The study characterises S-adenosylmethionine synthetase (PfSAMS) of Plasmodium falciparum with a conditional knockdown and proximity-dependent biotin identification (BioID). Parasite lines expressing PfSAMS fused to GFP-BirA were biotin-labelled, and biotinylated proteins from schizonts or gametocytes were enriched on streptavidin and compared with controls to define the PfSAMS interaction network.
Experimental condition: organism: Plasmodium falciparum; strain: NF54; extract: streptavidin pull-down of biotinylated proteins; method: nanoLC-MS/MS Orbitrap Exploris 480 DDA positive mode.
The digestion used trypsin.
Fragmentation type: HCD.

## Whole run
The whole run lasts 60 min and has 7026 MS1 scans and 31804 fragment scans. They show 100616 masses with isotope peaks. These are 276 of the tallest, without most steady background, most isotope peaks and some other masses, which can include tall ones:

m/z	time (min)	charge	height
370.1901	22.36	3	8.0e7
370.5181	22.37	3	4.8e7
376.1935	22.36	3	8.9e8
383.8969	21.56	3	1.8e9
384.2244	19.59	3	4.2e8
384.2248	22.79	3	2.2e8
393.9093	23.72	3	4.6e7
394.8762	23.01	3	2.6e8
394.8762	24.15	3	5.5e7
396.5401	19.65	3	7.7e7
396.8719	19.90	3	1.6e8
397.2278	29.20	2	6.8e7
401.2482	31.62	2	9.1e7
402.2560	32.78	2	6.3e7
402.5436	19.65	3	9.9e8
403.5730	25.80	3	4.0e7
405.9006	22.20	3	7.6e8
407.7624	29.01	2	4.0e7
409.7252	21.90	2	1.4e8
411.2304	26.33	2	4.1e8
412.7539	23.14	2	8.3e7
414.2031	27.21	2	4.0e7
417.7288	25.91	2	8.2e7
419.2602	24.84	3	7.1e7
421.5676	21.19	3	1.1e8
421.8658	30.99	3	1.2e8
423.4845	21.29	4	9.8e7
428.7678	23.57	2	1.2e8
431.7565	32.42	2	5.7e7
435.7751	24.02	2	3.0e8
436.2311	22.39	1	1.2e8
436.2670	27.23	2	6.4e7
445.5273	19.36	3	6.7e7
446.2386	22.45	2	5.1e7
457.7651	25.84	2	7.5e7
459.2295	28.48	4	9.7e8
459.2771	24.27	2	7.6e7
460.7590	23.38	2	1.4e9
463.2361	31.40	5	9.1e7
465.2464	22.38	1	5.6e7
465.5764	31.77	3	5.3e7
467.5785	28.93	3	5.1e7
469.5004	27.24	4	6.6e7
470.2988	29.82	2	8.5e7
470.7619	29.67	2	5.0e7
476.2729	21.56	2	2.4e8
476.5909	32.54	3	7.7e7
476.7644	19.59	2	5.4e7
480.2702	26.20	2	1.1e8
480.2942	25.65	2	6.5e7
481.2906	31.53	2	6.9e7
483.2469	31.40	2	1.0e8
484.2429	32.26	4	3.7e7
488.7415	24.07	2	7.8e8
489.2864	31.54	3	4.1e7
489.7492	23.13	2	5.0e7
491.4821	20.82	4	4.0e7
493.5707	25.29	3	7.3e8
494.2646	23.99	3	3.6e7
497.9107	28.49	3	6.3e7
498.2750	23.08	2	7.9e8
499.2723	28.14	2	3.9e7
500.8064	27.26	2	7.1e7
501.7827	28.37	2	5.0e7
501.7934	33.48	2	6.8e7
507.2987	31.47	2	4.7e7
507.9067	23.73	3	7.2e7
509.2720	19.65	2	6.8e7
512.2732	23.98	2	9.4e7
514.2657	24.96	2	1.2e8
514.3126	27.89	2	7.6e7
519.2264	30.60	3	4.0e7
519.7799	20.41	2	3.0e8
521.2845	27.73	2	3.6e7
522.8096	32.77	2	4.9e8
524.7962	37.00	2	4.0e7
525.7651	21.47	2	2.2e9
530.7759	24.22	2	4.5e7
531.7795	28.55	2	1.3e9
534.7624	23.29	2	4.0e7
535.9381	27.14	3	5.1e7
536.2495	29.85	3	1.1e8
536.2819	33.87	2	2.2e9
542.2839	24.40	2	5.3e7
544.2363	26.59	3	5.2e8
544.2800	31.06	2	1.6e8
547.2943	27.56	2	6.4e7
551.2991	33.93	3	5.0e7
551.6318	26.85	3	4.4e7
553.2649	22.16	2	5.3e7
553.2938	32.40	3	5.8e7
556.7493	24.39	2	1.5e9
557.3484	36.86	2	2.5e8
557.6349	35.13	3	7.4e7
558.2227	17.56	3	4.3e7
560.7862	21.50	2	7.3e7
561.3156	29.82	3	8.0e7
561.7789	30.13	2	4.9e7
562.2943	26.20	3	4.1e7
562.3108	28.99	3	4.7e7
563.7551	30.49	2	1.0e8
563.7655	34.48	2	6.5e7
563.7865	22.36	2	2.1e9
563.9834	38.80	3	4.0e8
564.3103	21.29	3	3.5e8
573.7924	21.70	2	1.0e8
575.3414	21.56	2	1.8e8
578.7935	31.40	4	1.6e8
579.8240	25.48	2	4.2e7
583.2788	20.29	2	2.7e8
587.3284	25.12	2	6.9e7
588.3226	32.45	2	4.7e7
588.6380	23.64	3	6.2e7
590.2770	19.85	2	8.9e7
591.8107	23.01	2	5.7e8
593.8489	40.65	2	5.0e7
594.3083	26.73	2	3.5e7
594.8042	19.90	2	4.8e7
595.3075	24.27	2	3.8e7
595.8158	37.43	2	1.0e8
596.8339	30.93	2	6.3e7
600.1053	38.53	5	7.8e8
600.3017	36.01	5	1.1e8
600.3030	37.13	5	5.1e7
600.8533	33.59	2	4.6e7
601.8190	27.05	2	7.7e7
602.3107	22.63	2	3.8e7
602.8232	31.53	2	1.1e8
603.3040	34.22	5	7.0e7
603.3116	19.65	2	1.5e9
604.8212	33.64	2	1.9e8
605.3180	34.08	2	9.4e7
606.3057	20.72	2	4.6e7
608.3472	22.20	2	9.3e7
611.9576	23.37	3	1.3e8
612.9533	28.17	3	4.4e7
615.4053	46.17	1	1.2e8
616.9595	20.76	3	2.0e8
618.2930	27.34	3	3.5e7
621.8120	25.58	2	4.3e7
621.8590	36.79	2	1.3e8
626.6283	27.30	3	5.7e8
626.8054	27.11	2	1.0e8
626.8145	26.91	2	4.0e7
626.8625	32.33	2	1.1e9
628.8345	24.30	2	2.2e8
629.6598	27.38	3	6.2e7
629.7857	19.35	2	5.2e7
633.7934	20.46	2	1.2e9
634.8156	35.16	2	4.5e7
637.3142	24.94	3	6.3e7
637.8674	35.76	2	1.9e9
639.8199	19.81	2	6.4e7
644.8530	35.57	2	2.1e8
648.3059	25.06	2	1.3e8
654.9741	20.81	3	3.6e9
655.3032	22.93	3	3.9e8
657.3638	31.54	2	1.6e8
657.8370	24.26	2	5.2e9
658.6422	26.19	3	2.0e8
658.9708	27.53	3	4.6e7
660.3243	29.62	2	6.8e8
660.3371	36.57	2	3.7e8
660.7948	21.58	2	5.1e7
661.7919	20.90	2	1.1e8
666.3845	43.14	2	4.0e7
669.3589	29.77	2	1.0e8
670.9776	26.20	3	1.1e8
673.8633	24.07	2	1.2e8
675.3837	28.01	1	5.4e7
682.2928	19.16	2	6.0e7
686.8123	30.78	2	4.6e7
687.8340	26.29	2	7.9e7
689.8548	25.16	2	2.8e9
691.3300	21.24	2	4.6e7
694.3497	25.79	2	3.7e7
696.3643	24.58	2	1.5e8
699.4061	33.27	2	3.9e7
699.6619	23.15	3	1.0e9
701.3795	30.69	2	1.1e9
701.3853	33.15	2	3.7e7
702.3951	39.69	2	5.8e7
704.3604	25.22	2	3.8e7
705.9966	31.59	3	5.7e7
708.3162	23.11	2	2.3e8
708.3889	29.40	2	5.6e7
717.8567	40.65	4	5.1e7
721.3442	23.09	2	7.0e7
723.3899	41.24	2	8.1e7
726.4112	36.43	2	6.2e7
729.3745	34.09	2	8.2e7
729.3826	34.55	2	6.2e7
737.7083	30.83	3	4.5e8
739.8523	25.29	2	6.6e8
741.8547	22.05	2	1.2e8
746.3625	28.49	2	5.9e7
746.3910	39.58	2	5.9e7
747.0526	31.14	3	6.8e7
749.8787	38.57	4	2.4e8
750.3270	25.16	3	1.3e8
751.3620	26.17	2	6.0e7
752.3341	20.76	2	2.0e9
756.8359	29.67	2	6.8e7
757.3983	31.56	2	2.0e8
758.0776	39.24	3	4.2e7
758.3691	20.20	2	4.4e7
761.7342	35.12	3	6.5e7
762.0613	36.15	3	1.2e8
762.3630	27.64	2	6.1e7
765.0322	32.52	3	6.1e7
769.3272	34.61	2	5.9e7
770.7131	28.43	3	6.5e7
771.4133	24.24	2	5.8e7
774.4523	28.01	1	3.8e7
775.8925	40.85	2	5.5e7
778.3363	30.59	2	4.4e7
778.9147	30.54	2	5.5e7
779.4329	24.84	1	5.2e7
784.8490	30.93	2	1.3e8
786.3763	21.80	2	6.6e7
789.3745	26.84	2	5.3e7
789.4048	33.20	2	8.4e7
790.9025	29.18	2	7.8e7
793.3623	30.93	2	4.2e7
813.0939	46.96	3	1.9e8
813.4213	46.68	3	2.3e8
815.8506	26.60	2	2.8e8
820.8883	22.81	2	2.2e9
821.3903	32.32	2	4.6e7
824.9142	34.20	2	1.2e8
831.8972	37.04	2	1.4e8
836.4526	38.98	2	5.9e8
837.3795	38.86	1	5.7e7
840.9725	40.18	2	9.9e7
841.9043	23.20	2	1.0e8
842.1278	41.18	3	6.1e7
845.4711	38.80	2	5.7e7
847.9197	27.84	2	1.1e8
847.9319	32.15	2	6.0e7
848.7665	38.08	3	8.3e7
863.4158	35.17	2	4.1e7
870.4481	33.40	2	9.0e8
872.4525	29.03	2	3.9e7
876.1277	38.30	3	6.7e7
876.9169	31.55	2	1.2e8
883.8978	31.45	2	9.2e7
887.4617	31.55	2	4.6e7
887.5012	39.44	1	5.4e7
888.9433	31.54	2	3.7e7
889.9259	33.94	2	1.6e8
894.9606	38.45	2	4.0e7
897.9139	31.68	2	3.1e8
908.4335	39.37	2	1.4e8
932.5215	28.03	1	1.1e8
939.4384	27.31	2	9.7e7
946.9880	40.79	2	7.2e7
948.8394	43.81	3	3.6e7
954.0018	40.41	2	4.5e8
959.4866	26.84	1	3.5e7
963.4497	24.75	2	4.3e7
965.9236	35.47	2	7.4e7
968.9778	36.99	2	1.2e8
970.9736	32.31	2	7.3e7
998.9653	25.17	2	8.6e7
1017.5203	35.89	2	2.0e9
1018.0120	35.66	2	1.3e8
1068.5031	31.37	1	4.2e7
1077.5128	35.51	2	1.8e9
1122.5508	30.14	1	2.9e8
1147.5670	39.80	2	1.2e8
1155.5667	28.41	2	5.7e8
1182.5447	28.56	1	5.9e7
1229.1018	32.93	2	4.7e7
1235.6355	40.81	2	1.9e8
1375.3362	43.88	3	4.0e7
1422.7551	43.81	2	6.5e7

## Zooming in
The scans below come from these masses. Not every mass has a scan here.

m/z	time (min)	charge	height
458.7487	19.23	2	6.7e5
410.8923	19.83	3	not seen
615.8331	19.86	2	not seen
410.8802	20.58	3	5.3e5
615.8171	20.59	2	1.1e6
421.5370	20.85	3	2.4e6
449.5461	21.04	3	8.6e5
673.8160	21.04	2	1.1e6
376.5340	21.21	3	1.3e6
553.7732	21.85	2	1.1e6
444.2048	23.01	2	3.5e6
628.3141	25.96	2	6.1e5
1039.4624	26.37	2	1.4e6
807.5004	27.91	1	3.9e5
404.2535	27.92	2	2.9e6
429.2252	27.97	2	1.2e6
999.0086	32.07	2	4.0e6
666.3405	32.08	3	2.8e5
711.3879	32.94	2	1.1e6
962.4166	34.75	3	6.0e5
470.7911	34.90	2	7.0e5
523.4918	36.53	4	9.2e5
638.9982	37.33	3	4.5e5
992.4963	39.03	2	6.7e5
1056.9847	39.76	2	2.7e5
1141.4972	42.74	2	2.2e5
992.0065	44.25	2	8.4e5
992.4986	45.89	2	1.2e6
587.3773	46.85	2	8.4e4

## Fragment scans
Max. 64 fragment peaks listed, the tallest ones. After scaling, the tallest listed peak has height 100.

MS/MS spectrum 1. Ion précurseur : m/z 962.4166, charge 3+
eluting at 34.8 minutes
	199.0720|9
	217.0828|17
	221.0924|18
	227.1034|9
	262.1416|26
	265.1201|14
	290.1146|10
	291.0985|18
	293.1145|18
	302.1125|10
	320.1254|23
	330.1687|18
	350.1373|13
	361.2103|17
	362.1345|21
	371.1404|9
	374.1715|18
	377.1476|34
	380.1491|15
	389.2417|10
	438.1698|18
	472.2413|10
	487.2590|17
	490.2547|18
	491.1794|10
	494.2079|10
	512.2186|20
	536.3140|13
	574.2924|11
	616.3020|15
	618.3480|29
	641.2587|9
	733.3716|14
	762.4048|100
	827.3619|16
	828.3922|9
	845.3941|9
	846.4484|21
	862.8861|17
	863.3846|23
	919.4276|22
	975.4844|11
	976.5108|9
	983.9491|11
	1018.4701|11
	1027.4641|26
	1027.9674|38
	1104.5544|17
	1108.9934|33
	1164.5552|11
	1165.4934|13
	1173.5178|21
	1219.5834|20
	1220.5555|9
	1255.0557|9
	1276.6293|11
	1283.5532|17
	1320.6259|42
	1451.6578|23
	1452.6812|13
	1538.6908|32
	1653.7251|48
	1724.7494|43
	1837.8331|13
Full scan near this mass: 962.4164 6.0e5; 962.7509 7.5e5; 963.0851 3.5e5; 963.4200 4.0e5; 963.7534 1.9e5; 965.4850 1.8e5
Peptide candidates:
- DGFGYEYSELADSMTDEEIDKEVDK, probability 99%
Peak identities:
int(SE-H2O) 199.0720
int(SE) 217.0828
int(GY) 221.0924
y2 262.1416
int(YE-CO) 265.1201
int(YE) 293.1145
b3-H2O 302.1125
b3 320.1254
int(SEL) 330.1687
int(GYE) 350.1373
y3 361.2103
int(EYS-H2O) 362.1345
b4 377.1476
int(EYS) 380.1491
y4-H2O 472.2413
y4 490.2547
y5 618.3480
y6 733.3716
y14(2+) 827.3619
y7 846.4484
y15(2+) 862.8861
y15(2+)+i 863.3846
y16(2+) 919.4276
y17(2+) 983.9491
y18-H2O(2+) 1018.4701
y18(2+) 1027.4641
y18(2+)+i 1027.9674
y9 1104.5544
y19(2+) 1108.9934
y20(2+) 1173.5178
y10 1219.5834
y21(2+) 1255.0557
y22(2+) 1283.5532
y11 1320.6259
y12 1451.6578
y13 1538.6908
y14 1653.7251
y15 1724.7494
y16 1837.8331

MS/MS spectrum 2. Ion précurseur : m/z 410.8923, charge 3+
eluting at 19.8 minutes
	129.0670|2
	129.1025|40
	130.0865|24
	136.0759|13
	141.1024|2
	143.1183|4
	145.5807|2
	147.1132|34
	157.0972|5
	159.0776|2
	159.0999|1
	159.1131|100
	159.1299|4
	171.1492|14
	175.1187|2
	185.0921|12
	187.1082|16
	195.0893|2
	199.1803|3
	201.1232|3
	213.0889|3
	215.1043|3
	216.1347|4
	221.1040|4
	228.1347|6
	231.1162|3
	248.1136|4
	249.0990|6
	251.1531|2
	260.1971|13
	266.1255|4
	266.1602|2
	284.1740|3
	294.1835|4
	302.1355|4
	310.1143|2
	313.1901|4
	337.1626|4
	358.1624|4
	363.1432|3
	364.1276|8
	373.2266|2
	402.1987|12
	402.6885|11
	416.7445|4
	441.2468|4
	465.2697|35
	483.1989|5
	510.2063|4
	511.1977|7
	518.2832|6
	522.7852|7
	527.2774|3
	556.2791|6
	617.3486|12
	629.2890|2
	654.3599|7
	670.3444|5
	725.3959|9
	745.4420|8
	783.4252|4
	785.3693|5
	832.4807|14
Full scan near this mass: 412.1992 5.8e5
Peptide candidates:
- SVDPSKVEEIK, probability 99%
Peak identities:
y1-H2O 129.1025
y1-NH3 130.0865
y1 147.1132
int(PS-CO) 157.0972
a2 159.1131
int(PS) 185.0921
b2 187.1082
int(DP) 213.0889
int(VD) 215.1043
int(SK) 216.1347
y2 260.1971
b3 302.1355
int(PSK) 313.1901
int(VEE) 358.1624
y6(2+) 373.2266
y7(2+) 416.7445
y8(2+) 465.2697
y4 518.2832
y9(2+) 522.7852
y5 617.3486
int(PSKVEE) 670.3444
y6 745.4420
y7 832.4807

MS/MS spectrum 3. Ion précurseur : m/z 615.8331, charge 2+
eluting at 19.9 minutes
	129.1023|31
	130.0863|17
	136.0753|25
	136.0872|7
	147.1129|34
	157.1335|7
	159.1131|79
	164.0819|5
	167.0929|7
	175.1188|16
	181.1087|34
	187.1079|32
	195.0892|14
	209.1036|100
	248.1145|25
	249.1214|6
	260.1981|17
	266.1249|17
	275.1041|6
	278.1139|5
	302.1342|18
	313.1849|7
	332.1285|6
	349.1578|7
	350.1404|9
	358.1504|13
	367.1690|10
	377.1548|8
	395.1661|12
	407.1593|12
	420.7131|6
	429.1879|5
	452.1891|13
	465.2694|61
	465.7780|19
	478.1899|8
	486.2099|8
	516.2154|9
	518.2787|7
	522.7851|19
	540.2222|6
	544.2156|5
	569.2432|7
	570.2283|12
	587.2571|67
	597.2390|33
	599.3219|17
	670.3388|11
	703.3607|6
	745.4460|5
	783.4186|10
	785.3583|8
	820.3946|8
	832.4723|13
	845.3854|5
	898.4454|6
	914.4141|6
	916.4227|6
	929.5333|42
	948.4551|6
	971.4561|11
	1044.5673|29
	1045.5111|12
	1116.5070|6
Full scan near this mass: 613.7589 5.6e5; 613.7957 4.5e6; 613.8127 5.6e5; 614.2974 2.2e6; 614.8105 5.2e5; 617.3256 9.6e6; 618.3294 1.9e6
Same neutral mass as scan 2, at another charge and at about the same time. Recurring here: scan 2's b3, y1, y2, y4, y6, y7, y8(2+) and y9(2+).
Peptide candidates:
- SVDPSKVEEIK, probability 99%
Peak identities:
y1-H2O 129.1023
y1-NH3 130.0863
y1 147.1129
a2 159.1131
b2 187.1079
y2 260.1981
b3 302.1342
int(PSK) 313.1849
y8(2+) 465.2694
b5 486.2099
y4 518.2787
y9(2+) 522.7851
int(PSKVEE) 670.3388
y6 745.4460
y7 832.4723
y8 929.5333
b9 971.4561
y9 1044.5673

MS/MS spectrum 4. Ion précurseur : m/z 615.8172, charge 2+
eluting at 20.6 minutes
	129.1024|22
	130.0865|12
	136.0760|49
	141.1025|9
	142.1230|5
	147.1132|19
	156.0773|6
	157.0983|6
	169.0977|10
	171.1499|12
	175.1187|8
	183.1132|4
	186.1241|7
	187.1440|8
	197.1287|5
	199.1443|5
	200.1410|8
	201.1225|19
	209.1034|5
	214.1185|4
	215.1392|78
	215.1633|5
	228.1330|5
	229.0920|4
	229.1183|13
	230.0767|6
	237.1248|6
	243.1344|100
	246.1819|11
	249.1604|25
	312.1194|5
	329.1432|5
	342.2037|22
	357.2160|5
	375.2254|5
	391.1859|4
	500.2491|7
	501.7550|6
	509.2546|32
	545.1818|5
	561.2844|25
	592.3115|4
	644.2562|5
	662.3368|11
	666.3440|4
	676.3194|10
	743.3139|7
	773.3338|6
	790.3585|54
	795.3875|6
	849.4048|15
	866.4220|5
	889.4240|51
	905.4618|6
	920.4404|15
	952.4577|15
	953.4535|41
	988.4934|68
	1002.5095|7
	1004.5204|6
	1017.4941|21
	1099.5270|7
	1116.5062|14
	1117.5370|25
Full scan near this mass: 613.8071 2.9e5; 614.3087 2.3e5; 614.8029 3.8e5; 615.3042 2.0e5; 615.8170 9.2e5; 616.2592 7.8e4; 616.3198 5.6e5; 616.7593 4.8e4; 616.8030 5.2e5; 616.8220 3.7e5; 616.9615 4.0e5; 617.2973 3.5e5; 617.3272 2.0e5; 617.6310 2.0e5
Peptide candidates:
- IEVVNDGEEVK, probability 99%
Peak identities:
y1-H2O 129.1024
y1-NH3 130.0865
y1 147.1132
int(VV-CO) 171.1499
int(VN-CO) 186.1241
int(VV) 199.1443
int(EV-CO) 201.1225
int(VN) 214.1185
a2 215.1392
int(EV) 229.1183
int(ND) 230.0767
b2 243.1344
y2 246.1819
int(VND) 329.1432
b3 342.2037
y3-H2O 357.2160
y3 375.2254
y5 561.2844
y6 676.3194
y7-NH3 773.3338
y7 790.3585
y8 889.4240
y9 988.4934
y10-H2O 1099.5270
y10 1117.5370

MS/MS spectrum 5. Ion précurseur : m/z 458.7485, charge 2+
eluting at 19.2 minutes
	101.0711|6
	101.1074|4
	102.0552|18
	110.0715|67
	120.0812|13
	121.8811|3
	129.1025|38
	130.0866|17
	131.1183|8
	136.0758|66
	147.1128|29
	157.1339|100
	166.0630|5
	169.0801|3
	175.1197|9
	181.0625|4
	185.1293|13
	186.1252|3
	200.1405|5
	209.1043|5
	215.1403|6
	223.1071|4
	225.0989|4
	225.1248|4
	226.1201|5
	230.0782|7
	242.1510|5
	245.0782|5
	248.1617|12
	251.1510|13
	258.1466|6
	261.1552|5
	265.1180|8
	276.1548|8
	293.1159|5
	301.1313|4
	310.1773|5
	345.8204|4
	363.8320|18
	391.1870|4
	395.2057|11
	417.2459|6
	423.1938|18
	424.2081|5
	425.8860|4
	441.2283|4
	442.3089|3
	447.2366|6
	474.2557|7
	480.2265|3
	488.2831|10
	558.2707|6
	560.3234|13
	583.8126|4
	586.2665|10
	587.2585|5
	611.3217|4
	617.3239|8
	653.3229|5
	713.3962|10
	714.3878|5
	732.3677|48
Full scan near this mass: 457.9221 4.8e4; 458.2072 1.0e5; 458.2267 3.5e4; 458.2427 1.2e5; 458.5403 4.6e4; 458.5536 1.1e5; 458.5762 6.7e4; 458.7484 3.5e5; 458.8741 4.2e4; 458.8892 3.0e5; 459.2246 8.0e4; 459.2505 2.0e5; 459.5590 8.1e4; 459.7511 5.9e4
Peptide candidates:
- AIGDLHYK, probability 90%
Peak identities:
immonium K 101.1074
immonium H 110.0715
y1-H2O 129.1025
y1-NH3 130.0866
immonium Y 136.0758
y1 147.1128
a2 157.1339
b2 185.1293
b3 242.1510
int(LH) 251.1510
int(HY) 301.1313
y2 310.1773
y3 447.2366
y4 560.3234
y6 732.3677

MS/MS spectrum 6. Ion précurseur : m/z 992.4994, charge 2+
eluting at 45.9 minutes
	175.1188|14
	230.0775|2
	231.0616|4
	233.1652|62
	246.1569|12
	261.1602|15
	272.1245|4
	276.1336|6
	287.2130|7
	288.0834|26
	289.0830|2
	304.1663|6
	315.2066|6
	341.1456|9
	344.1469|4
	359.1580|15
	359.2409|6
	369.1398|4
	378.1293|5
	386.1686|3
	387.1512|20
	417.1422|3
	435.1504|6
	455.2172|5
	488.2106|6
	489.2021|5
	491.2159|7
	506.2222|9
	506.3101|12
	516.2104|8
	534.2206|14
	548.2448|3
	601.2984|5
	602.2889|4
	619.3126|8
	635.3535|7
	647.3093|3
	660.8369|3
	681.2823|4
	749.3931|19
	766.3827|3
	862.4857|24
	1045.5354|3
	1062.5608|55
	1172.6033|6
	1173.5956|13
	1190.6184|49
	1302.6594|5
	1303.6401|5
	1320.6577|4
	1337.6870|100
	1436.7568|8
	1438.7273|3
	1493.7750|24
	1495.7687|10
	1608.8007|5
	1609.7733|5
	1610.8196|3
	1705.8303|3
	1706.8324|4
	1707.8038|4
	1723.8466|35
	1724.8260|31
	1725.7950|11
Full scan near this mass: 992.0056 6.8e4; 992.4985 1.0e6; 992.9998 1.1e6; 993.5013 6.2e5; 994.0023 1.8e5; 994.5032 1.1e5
Peptide candidates:
- FIN[Deamidated]DGVFQAELNEFLAR, probability 98%
Peak identities:
y1 175.1188
int(N[Deamidated]D) 231.0616
a2 233.1652
y2 246.1569
b2 261.1602
int(DGV) 272.1245
int(FQ) 276.1336
int(N[Deamidated]DG) 288.0834
int(GVF) 304.1663
int(IN[Deamidated]D) 344.1469
b3-NH3 359.1580
y3 359.2409
int(N[Deamidated]DGV) 387.1512
b4 491.2159
y4 506.3101
a6 619.3126
y5 635.3535
b6 647.3093
y11-NH3(2+) 660.8369
y6 749.3931
y7 862.4857
y9-NH3 1045.5354
y9 1062.5608
y10-H2O 1172.6033
y10-NH3 1173.5956
y10 1190.6184
y11-NH3 1320.6577
y11 1337.6870
y12 1436.7568
y13 1493.7750
y14 1608.8007
y15-H2O 1705.8303
y15-H2O+i 1706.8324
y15 1723.8466

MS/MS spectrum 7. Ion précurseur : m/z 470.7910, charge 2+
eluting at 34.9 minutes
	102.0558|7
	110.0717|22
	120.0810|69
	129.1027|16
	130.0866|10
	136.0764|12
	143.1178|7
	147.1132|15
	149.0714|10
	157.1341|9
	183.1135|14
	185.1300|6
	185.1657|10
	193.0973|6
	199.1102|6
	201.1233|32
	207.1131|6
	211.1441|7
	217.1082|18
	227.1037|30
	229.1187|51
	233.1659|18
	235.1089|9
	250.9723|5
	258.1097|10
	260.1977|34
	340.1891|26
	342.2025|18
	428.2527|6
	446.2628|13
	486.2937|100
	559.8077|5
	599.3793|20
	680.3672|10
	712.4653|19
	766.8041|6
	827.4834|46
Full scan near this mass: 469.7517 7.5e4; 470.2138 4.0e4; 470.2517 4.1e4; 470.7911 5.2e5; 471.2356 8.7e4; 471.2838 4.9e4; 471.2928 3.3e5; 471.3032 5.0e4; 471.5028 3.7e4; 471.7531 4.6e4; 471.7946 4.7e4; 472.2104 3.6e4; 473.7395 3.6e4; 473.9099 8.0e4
Peptide candidates:
- IDLLPEIK, probability 99%
Peak identities:
immonium E 102.0558
y1-H2O 129.1027
y1-NH3 130.0866
y1 147.1132
int(PE-CO) 199.1102
a2 201.1233
int(LP) 211.1441
int(PE) 227.1037
b2 229.1187
y2 260.1977
int(LPE) 340.1891
b3 342.2025
y4 486.2937
y5 599.3793
y6 712.4653
y7 827.4834

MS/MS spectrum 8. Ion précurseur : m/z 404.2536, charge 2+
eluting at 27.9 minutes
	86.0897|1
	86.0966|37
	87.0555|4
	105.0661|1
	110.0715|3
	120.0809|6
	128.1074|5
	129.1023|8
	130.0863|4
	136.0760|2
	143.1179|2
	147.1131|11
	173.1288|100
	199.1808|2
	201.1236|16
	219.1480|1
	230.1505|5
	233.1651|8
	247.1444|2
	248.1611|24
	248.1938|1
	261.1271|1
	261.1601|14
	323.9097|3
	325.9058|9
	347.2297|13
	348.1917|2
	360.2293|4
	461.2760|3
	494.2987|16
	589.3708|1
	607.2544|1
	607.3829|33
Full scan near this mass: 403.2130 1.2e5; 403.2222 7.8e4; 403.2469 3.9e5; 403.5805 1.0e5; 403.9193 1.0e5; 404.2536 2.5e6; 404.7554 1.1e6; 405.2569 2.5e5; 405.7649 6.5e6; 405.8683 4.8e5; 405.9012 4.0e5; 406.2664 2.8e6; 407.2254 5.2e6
Peptide candidates:
- SIIFVTK, probability 99%
Peak identities:
immonium L/I 86.0966
immonium F 120.0809
y1-H2O 129.1023
y1-NH3 130.0863
y1 147.1131
a2 173.1288
b2 201.1236
int(FV-CO) 219.1480
y2-H2O 230.1505
int(IF-CO) 233.1651
int(FV) 247.1444
y2 248.1611
int(IF) 261.1601
y3 347.2297
int(FVT) 348.1917
int(IFV) 360.2293
b4 461.2760
y4 494.2987
y5-H2O 589.3708
y5 607.3829

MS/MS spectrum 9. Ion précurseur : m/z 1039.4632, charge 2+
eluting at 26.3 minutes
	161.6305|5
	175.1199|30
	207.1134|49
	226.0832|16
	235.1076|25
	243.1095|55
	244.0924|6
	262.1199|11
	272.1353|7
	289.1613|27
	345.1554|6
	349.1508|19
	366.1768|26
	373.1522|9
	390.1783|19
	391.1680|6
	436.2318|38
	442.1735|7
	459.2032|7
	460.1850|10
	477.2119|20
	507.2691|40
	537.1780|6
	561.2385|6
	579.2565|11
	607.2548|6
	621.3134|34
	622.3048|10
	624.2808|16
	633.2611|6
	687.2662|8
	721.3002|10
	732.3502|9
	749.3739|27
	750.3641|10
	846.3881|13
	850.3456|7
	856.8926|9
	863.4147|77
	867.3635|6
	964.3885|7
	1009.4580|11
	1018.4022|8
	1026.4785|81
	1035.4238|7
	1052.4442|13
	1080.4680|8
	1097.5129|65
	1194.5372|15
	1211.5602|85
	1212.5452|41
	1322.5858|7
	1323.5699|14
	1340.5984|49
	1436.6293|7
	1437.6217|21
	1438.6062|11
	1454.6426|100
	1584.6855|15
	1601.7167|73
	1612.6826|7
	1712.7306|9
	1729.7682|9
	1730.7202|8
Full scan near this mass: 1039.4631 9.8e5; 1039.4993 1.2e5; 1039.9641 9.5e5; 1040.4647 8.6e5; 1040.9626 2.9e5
Peptide candidates:
- SFNQFNENAYNQNAFNR, probability 99%
Peak identities:
y1 175.1199
a2 207.1134
int(NE-H2O) 226.0832
b2 235.1076
int(NQ) 243.1095
int(NE) 244.0924
int(FN) 262.1199
y2-NH3 272.1353
y2 289.1613
b3 349.1508
int(FNQ) 390.1783
y3 436.2318
b4-H2O 459.2032
b4-NH3 460.1850
b4 477.2119
y4 507.2691
b5-NH3 607.2548
y5 621.3134
b5 624.2808
b6-NH3 721.3002
y6-NH3 732.3502
y6 749.3739
y7-NH3 846.3881
b7-NH3 850.3456
y7 863.4147
b7 867.3635
b8-NH3 964.3885
y8-NH3 1009.4580
y8 1026.4785
b9-NH3 1035.4238
b9 1052.4442
y9 1097.5129
y10-NH3 1194.5372
y10 1211.5602
y11-H2O 1322.5858
y11-NH3 1323.5699
y11 1340.5984
y12-H2O 1436.6293
y12-NH3 1437.6217
y12 1454.6426
y13-NH3 1584.6855
y13 1601.7167
y14-NH3 1712.7306
y14 1729.7682

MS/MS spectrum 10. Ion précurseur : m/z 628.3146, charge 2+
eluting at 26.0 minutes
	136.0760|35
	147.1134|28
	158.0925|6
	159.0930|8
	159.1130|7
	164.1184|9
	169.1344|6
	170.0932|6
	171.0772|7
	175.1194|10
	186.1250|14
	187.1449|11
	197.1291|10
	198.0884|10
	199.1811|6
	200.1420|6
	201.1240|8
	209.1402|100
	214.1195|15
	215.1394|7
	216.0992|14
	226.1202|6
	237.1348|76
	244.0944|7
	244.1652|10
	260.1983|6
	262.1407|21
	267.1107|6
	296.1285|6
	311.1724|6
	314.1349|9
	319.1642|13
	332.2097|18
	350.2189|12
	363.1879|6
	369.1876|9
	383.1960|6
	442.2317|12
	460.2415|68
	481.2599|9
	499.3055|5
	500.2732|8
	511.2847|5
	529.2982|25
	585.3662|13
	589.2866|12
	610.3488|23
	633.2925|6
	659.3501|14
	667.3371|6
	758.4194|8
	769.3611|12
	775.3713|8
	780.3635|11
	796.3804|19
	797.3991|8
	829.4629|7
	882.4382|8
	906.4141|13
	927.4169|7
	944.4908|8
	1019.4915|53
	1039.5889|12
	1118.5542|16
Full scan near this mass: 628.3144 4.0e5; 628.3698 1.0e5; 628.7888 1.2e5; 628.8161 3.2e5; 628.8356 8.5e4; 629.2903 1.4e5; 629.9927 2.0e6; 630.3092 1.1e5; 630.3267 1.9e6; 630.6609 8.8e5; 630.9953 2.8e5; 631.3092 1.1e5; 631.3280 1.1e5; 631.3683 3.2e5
Peptide candidates:
- HVLMWEPTDK, probability 99%
Peak identities:
y1 147.1134
immonium W 159.0930
a2 209.1402
b2 237.1348
y2 262.1407
int(PTD) 314.1349
b3-H2O 332.2097
b3 350.2189
y3 363.1879
y4-H2O 442.2317
y4 460.2415
b4 481.2599
y5 589.2866
b5 667.3371
y6 775.3713
b6 796.3804
y7 906.4141
y8 1019.4915
y9 1118.5542

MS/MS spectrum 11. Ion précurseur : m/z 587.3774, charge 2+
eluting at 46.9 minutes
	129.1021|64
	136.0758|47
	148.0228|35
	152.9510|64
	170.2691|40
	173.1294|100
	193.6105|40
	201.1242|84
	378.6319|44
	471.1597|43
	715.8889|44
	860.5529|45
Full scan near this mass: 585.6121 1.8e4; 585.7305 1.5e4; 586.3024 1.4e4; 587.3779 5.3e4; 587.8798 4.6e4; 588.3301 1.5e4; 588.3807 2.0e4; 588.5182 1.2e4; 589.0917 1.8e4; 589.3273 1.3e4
Peptide candidates:
- SIISLISTIVK, probability 60%
Peak identities:
y1-H2O 129.1021
a2 173.1294
b2 201.1242
y8 860.5529

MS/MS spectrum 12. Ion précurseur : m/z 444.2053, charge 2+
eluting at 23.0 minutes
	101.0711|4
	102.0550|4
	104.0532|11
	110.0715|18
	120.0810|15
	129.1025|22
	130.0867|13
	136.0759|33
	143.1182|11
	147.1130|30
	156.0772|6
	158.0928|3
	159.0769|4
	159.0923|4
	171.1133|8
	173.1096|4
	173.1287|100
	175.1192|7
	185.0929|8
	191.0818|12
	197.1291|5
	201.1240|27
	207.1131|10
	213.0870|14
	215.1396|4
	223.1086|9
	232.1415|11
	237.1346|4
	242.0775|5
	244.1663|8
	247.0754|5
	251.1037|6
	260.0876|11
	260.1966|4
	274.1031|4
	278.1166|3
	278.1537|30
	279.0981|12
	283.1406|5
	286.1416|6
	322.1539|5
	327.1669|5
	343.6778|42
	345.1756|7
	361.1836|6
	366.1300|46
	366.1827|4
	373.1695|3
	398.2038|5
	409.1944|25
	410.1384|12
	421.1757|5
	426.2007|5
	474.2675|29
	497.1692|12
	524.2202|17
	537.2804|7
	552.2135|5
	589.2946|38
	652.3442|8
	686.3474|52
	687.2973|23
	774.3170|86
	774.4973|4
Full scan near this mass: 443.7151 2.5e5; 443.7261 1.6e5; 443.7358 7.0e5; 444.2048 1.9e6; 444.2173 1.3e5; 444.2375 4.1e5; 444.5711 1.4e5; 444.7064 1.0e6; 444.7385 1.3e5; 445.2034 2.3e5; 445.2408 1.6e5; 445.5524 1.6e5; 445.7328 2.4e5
Peptide candidates:
- ISYDMMK, probability 99%
Peak identities:
immonium M 104.0532
y1-H2O 129.1025
y1-NH3 130.0867
immonium Y 136.0759
y1 147.1130
a2 173.1287
b2 201.1240
int(SY-CO) 223.1086
int(DM) 247.0754
int(SY) 251.1037
y2 278.1537
int(YD) 279.0981
int(SYD) 366.1300
y3 409.1944
int(YDM) 410.1384
int(SYDM) 497.1692
y4 524.2202
y6 774.3170

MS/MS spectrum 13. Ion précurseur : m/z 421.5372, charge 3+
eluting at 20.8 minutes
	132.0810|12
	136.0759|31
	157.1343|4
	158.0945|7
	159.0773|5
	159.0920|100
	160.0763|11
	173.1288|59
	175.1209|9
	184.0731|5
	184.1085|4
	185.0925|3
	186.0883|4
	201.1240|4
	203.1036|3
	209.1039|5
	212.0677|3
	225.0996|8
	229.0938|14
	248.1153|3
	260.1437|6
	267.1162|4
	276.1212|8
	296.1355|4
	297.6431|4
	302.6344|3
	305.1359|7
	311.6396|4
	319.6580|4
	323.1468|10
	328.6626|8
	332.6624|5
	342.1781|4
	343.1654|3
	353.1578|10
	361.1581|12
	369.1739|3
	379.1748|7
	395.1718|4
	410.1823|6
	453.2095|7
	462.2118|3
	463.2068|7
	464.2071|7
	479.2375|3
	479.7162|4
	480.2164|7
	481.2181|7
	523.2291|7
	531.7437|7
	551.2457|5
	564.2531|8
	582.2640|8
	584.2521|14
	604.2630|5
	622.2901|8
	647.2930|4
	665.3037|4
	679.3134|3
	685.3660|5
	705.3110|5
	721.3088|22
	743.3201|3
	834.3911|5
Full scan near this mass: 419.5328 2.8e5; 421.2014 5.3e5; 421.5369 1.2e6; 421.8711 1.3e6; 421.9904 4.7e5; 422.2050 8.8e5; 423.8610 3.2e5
Peptide candidates:
- SLNNIHMYDR, probability 99%
Peak identities:
immonium Y 136.0759
y1-NH3 158.0945
a2 173.1288
y1 175.1209
b2 201.1240
int(LNN) 342.1781
y5(2+) 361.1581
y3 453.2095
int(NNIH) 479.2375
y8-NH3(2+) 523.2291
y8(2+) 531.7437
y4 584.2521
y5 721.3088
y6 834.3911

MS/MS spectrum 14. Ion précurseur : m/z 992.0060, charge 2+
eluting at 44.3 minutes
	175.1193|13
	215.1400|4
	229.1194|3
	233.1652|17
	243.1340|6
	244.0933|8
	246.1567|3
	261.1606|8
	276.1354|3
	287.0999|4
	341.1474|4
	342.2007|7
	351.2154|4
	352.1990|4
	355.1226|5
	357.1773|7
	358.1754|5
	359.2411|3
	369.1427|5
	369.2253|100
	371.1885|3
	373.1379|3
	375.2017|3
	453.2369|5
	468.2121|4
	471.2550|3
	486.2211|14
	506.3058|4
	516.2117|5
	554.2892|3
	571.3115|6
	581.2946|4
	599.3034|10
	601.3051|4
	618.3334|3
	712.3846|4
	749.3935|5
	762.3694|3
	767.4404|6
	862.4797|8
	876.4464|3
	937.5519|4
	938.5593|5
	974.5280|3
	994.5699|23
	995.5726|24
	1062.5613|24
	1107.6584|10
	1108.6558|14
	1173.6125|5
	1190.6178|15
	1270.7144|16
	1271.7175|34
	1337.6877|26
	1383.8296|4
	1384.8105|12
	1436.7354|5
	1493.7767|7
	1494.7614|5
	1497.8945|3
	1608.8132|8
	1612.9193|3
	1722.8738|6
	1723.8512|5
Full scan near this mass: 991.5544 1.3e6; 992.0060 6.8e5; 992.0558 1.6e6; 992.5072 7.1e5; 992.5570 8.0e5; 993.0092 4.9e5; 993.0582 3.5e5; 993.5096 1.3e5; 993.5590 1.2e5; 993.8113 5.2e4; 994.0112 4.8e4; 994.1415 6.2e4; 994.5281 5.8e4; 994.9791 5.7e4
Against scan 6, this peptide measures about 0.99 Da lighter. Shared peaks include scan 6's y4, y6, y7, y9, y10, y11, y13 and y14.
Peptide candidates:
- FINDGVFQAELNEFLAR, probability 99%
Peak identities:
y1 175.1193
a2 233.1652
y2 246.1567
b2 261.1606
int(NDG) 287.0999
int(ELN) 357.1773
b3-NH3 358.1754
y3 359.2411
b3 375.2017
y4 506.3058
y6 749.3935
y7 862.4797
y9 1062.5613
y10 1190.6178
y11 1337.6877
y13 1493.7767
y14 1608.8132
Likely interfering peptide: LEQDLIYLGGLGIIDPPR (2+), giving b2 243.1340, y3 369.2253, b4 486.2211, b5 599.3034, b6 712.3846, y7 767.4404, y9 937.5519, y10 994.5699, y11 1107.6584, y12 1270.7144

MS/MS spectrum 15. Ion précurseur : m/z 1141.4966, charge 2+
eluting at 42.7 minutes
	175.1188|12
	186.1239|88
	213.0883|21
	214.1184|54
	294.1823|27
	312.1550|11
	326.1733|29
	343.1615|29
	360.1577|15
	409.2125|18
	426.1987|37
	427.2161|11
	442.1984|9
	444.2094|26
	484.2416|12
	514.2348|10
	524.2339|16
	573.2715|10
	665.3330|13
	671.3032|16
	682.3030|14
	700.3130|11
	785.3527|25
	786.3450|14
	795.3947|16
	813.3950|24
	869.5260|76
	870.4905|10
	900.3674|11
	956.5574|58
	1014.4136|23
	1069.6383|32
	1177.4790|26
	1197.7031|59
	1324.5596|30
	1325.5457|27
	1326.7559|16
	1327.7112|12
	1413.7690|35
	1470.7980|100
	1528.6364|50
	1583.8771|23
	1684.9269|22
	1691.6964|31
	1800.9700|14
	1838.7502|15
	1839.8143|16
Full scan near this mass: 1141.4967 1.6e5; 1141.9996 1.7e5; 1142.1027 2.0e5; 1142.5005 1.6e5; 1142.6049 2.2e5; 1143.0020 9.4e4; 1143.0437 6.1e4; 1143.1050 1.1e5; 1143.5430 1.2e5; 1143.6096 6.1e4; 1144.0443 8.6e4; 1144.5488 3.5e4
Peptide candidates:
- NVETFYGFFYNDNFDDFK, probability 99%
Peak identities:
a2 186.1239
b2 214.1184
y2 294.1823
b3 343.1615
y3 409.2125
b4-H2O 426.1987
b4 444.2094
y4 524.2339
b5-H2O 573.2715
y5 671.3032
y6 785.3527
y7 900.3674
y8 1014.4136
y9 1177.4790
y10 1324.5596
y12 1528.6364
y13 1691.6964
y14 1838.7502

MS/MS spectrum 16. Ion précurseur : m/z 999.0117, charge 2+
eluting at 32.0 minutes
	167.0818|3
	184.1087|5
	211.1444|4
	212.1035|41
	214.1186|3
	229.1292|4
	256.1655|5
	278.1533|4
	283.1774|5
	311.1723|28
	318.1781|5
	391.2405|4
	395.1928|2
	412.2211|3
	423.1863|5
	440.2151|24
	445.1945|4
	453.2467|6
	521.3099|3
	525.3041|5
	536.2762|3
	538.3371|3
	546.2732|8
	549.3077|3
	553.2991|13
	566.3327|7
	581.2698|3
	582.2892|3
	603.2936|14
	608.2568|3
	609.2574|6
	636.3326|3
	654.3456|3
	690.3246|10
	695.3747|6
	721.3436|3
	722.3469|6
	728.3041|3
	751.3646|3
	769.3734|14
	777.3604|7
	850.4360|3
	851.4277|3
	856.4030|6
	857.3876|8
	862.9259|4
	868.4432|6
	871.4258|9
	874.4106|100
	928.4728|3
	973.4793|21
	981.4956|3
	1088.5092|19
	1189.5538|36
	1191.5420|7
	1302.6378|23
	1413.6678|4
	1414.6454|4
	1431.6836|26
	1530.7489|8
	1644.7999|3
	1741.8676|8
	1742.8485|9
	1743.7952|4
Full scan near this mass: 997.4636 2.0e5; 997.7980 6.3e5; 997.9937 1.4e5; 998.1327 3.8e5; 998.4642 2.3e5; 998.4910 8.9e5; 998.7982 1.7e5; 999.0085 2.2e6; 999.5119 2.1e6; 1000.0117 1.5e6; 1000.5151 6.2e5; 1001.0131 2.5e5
Peptide candidates:
- AALPNVELTDVPSSGPMGNK, probability 99%
Peak identities:
int(PN-CO) 184.1087
int(LP) 211.1444
int(PN) 212.1035
int(NV) 214.1186
b3 256.1655
int(PNV) 311.1723
y3 318.1781
int(PNVE) 440.2151
a6 538.3371
y5 546.2732
b6-NH3 549.3077
int(PNVEL) 553.2991
b6 566.3327
y6 603.2936
int(PNVELT) 654.3456
y7 690.3246
b7 695.3747
y8 777.3604
y9-H2O 856.4030
y9-NH3 857.3876
y17(2+) 871.4258
y9 874.4106
y10 973.4793
y11 1088.5092
y12 1189.5538
y13 1302.6378
y14-H2O 1413.6678
y14-NH3 1414.6454
y14 1431.6836
y15 1530.7489
y16 1644.7999

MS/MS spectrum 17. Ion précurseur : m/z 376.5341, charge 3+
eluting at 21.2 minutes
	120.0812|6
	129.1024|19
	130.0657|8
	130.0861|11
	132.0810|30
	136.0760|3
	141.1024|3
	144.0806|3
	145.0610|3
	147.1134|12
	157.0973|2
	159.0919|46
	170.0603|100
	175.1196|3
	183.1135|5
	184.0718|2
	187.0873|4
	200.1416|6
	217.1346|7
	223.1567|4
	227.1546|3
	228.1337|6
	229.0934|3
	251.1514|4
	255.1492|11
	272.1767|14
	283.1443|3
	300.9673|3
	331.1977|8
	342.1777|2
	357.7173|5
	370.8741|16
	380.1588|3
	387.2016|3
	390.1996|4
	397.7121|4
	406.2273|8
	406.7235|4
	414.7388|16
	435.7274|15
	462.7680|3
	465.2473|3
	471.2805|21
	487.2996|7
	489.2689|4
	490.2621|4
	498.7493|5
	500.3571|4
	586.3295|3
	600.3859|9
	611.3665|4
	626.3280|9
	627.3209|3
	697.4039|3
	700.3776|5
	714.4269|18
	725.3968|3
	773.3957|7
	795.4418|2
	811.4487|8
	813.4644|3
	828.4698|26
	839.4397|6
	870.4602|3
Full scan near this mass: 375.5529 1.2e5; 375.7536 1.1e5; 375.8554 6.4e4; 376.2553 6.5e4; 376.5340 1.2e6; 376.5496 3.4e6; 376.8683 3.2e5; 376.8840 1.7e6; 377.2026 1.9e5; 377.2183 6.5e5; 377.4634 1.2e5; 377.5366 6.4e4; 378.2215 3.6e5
Peptide candidates:
- IGSPFHVNEK, probability 99%
Peak identities:
immonium F 120.0812
y1-H2O 129.1024
y1-NH3 130.0861
y1 147.1134
y3-NH3(2+) 187.0873
y6(2+) 387.2016
y3 390.1996
y7(2+) 435.7274
y4 489.2689
y9-H2O(2+) 498.7493
y5 626.3280
y6 773.3957

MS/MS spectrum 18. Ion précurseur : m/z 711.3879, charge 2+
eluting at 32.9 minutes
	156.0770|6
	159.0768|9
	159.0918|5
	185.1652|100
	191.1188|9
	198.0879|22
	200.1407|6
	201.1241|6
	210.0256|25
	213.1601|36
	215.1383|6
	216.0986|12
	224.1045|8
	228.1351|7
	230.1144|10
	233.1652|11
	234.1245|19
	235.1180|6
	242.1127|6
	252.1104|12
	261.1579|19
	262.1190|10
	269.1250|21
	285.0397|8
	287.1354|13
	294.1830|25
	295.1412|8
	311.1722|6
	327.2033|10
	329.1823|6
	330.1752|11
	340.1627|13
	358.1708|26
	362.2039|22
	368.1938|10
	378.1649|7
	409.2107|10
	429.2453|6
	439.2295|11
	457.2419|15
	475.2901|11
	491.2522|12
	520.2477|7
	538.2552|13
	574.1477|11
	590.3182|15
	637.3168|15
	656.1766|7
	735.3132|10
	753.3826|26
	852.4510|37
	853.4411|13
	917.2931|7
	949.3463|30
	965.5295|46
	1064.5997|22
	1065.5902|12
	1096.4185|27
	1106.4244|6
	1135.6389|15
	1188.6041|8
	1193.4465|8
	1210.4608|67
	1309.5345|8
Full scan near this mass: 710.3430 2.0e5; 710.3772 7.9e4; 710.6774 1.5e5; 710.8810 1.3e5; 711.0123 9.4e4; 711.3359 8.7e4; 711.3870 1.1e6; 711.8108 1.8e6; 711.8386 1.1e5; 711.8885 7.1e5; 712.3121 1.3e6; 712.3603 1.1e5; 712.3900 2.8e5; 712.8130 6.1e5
Peptide candidates:
- GASAAVIVYDITNK, probability 99%
Peak identities:
b3-H2O 198.0879
b3 216.0986
int(ASA) 230.1144
y2 261.1579
b4-H2O 269.1250
b4 287.1354
int(ITN-H2O) 311.1722
int(ITN) 329.1823
b5-H2O 340.1627
b5 358.1708
y3 362.2039
int(VYD) 378.1649
a6 429.2453
b6-H2O 439.2295
b6 457.2419
y4 475.2901
int(IVYD) 491.2522
y5 590.3182
y6 753.3826
y7 852.4510
y8 965.5295
y9 1064.5997
y10 1135.6389

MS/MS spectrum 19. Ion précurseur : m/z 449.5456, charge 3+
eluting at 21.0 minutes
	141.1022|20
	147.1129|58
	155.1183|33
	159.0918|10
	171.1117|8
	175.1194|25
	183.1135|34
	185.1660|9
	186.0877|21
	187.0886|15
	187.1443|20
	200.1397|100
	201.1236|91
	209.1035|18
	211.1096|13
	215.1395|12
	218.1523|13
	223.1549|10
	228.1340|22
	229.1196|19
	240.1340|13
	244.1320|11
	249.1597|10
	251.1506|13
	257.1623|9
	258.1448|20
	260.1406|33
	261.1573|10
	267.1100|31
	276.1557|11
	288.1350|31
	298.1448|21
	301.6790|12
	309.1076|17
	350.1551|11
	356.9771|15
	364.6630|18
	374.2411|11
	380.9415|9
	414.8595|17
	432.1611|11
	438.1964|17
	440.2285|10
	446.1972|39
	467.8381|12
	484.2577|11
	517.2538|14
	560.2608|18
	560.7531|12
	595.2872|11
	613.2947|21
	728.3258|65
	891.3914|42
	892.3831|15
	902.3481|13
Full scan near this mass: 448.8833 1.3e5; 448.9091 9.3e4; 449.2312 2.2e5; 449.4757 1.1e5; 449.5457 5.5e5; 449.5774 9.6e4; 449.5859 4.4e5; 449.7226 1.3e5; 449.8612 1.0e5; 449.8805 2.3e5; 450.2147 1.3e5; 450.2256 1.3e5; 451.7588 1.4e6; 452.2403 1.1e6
Peptide candidates:
- NLDLYDEHEAK, probability 99%
Peak identities:
y1 147.1129
a2 200.1397
y2-NH3 201.1236
b2-NH3 211.1096
y2 218.1523
b2 228.1340
int(LD) 229.1196
int(EH) 267.1100
y5-H2O(2+) 298.1448
y6(2+) 364.6630
y7(2+) 446.1972
y4 484.2577
y9(2+) 560.2608
y5-H2O 595.2872
y5 613.2947
y6 728.3258
y7 891.3914

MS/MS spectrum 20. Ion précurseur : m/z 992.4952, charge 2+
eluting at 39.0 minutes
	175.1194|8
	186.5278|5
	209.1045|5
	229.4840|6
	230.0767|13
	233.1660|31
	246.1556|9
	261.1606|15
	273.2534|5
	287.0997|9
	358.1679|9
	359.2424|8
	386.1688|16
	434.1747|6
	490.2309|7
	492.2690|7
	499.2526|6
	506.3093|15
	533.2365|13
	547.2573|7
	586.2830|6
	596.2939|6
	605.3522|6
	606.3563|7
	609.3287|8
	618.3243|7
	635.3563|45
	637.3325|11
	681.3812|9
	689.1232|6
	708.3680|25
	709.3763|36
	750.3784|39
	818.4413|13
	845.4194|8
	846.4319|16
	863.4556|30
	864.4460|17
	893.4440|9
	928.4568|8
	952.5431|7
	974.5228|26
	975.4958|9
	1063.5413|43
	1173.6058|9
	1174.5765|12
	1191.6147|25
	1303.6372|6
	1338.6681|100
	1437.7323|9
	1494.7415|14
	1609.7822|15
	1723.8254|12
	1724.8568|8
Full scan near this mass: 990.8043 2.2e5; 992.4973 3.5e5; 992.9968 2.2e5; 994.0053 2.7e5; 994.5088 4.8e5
Same precursor as scan 6, but 7 min earlier. A modification may sit on another residue here, which would move the fragments between the two sites. Shared peaks include that scan's b2, y1, y2, y3, y4, y5 and y15.
Peptide candidates:
- FINDGVFQAELN[Deamidated]EFLAR, probability 99%
Peak identities:
y1 175.1194
int(ND) 230.0767
a2 233.1660
y2 246.1556
b2 261.1606
int(NDG) 287.0997
y3 359.2424
int(NDGV) 386.1688
b4 490.2309
y4 506.3093
b5 547.2573
y10(2+) 596.2939
y5-NH3 618.3243
y5 635.3563
y6 750.3784
y7-NH3 846.4319
y7 863.4556
y8-NH3 975.4958
y9 1063.5413
y10-H2O 1173.6058
y10-NH3 1174.5765
y10 1191.6147
y11 1338.6681
y12 1437.7323
y13 1494.7415
y14 1609.7822
y15 1723.8254

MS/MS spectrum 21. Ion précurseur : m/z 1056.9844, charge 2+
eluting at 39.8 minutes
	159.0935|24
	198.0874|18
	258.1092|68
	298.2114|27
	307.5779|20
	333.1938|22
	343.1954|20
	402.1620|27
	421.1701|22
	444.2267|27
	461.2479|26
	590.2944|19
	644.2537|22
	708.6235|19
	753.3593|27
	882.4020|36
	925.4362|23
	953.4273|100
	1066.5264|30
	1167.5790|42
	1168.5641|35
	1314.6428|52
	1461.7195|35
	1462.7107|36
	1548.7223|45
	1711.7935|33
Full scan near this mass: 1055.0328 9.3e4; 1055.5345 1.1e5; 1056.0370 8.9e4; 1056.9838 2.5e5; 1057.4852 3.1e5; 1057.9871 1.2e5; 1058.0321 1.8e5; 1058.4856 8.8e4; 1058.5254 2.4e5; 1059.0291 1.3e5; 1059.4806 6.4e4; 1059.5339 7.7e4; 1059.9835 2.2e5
Peptide candidates:
- GSQEYSFFTIAEYEQWK, probability 99%
Peak identities:
immonium W 159.0935
int(QE) 258.1092
y2 333.1938
b4 402.1620
int(QEY) 421.1701
y3-NH3 444.2267
y3 461.2479
y4 590.2944
y5 753.3593
y6 882.4020
y7 953.4273
y8 1066.5264
y9 1167.5790
y10 1314.6428
y11 1461.7195
y11+i 1462.7107
y12 1548.7223
y13 1711.7935

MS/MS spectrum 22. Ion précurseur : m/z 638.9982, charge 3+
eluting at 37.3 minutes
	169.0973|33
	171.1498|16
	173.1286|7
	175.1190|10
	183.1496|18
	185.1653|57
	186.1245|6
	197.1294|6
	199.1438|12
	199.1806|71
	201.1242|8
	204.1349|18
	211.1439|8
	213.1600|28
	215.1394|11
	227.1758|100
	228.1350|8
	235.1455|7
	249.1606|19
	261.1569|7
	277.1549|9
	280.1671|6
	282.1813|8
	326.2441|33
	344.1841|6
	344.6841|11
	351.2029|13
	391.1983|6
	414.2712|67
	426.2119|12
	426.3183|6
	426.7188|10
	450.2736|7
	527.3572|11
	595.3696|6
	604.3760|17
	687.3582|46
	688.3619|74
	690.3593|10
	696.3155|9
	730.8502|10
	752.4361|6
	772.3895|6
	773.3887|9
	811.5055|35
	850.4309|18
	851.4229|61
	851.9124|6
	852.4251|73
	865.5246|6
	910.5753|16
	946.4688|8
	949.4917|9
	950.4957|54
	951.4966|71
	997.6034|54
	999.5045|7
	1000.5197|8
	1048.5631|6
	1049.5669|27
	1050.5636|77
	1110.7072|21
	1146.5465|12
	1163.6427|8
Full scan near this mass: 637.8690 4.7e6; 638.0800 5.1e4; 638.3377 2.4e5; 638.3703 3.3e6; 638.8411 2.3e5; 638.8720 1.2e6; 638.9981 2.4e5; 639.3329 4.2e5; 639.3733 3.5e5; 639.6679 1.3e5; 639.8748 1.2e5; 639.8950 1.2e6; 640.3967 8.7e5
Peptide candidates:
- LVELNSLAEHIFC[Carbamidomethyl]QNK, probability 90%
Peak identities:
a2 185.1653
b2 213.1600
y2 261.1569
y5 696.3155
y12(2+) 730.8502
y14(2+) 851.9124
y7 946.4688
b9-H2O 951.4966
y9 1146.5465
Likely interfering peptide: APLSVGNILPIGK (2+), giving b2 169.0973, y2 204.1349, b3 282.1813, y4 414.2712, y5 527.3572, b8 752.4361, y8 811.5055, y9 910.5753, y10 997.6034

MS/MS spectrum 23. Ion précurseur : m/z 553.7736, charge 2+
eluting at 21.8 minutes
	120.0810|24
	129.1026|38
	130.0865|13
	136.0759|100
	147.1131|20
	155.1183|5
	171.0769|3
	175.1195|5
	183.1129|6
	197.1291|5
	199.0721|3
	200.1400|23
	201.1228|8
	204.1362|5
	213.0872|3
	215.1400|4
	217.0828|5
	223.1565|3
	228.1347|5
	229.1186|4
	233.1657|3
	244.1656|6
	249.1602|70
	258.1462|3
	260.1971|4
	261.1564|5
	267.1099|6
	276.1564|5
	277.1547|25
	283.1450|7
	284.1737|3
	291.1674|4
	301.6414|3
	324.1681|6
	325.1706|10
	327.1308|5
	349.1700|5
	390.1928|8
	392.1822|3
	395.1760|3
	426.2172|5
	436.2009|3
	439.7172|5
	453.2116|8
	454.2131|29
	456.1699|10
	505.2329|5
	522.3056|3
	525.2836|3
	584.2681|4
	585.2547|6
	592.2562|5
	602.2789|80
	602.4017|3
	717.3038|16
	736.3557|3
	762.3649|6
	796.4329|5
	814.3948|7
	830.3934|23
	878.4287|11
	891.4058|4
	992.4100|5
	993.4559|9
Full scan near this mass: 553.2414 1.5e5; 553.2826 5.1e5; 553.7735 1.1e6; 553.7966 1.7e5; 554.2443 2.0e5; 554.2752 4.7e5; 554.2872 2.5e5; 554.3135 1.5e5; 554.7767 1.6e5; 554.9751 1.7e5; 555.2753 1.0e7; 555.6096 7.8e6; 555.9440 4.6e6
Peptide candidates:
- LYIDPDNEK, probability 99%
Peak identities:
y1-H2O 129.1026
y1-NH3 130.0865
immonium Y 136.0759
y1 147.1131
int(ID-CO) 201.1228
int(DP) 213.0872
int(ID) 229.1186
a2 249.1602
y2-H2O 258.1462
y2 276.1564
b2 277.1547
y5(2+) 301.6414
int(PDN) 327.1308
y3 390.1928
int(YID) 392.1822
int(PDNE) 456.1699
y4 505.2329
y5-H2O 584.2681
y5-NH3 585.2547
y5 602.2789
y6 717.3038
y7 830.3934
y8 993.4559

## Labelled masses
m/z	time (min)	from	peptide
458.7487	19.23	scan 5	AIGDLHYK
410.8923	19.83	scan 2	SVDPSKVEEIK
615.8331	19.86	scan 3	SVDPSKVEEIK
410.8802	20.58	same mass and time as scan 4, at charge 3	IEVVNDGEEVK
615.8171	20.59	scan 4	IEVVNDGEEVK
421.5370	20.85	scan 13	SLNNIHMYDR
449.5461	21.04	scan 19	NLDLYDEHEAK
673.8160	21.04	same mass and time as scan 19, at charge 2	NLDLYDEHEAK
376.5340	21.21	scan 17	IGSPFHVNEK
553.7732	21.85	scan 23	LYIDPDNEK
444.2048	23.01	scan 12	ISYDMMK
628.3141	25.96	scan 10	HVLMWEPTDK
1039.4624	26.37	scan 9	SFNQFNENAYNQNAFNR
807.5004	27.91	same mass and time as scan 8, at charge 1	SIIFVTK
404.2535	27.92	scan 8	SIIFVTK
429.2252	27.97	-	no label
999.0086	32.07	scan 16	AALPNVELTDVPSSGPMGNK
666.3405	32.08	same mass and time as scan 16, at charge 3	AALPNVELTDVPSSGPMGNK
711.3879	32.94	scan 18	GASAAVIVYDITNK
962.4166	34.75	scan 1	DGFGYEYSELADSMTDEEIDKEVDK
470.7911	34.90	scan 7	IDLLPEIK
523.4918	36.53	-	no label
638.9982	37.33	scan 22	LVELNSLAEHIFC[Carbamidomethyl]QNK
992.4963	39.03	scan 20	FINDGVFQAELN[Deamidated]EFLAR
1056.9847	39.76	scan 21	GSQEYSFFTIAEYEQWK
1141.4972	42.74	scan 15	NVETFYGFFYNDNFDDFK
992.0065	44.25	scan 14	FINDGVFQAELNEFLAR
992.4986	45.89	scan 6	FIN[Deamidated]DGVFQAELNEFLAR
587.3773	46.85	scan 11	SIISLISTIVK (uncertain)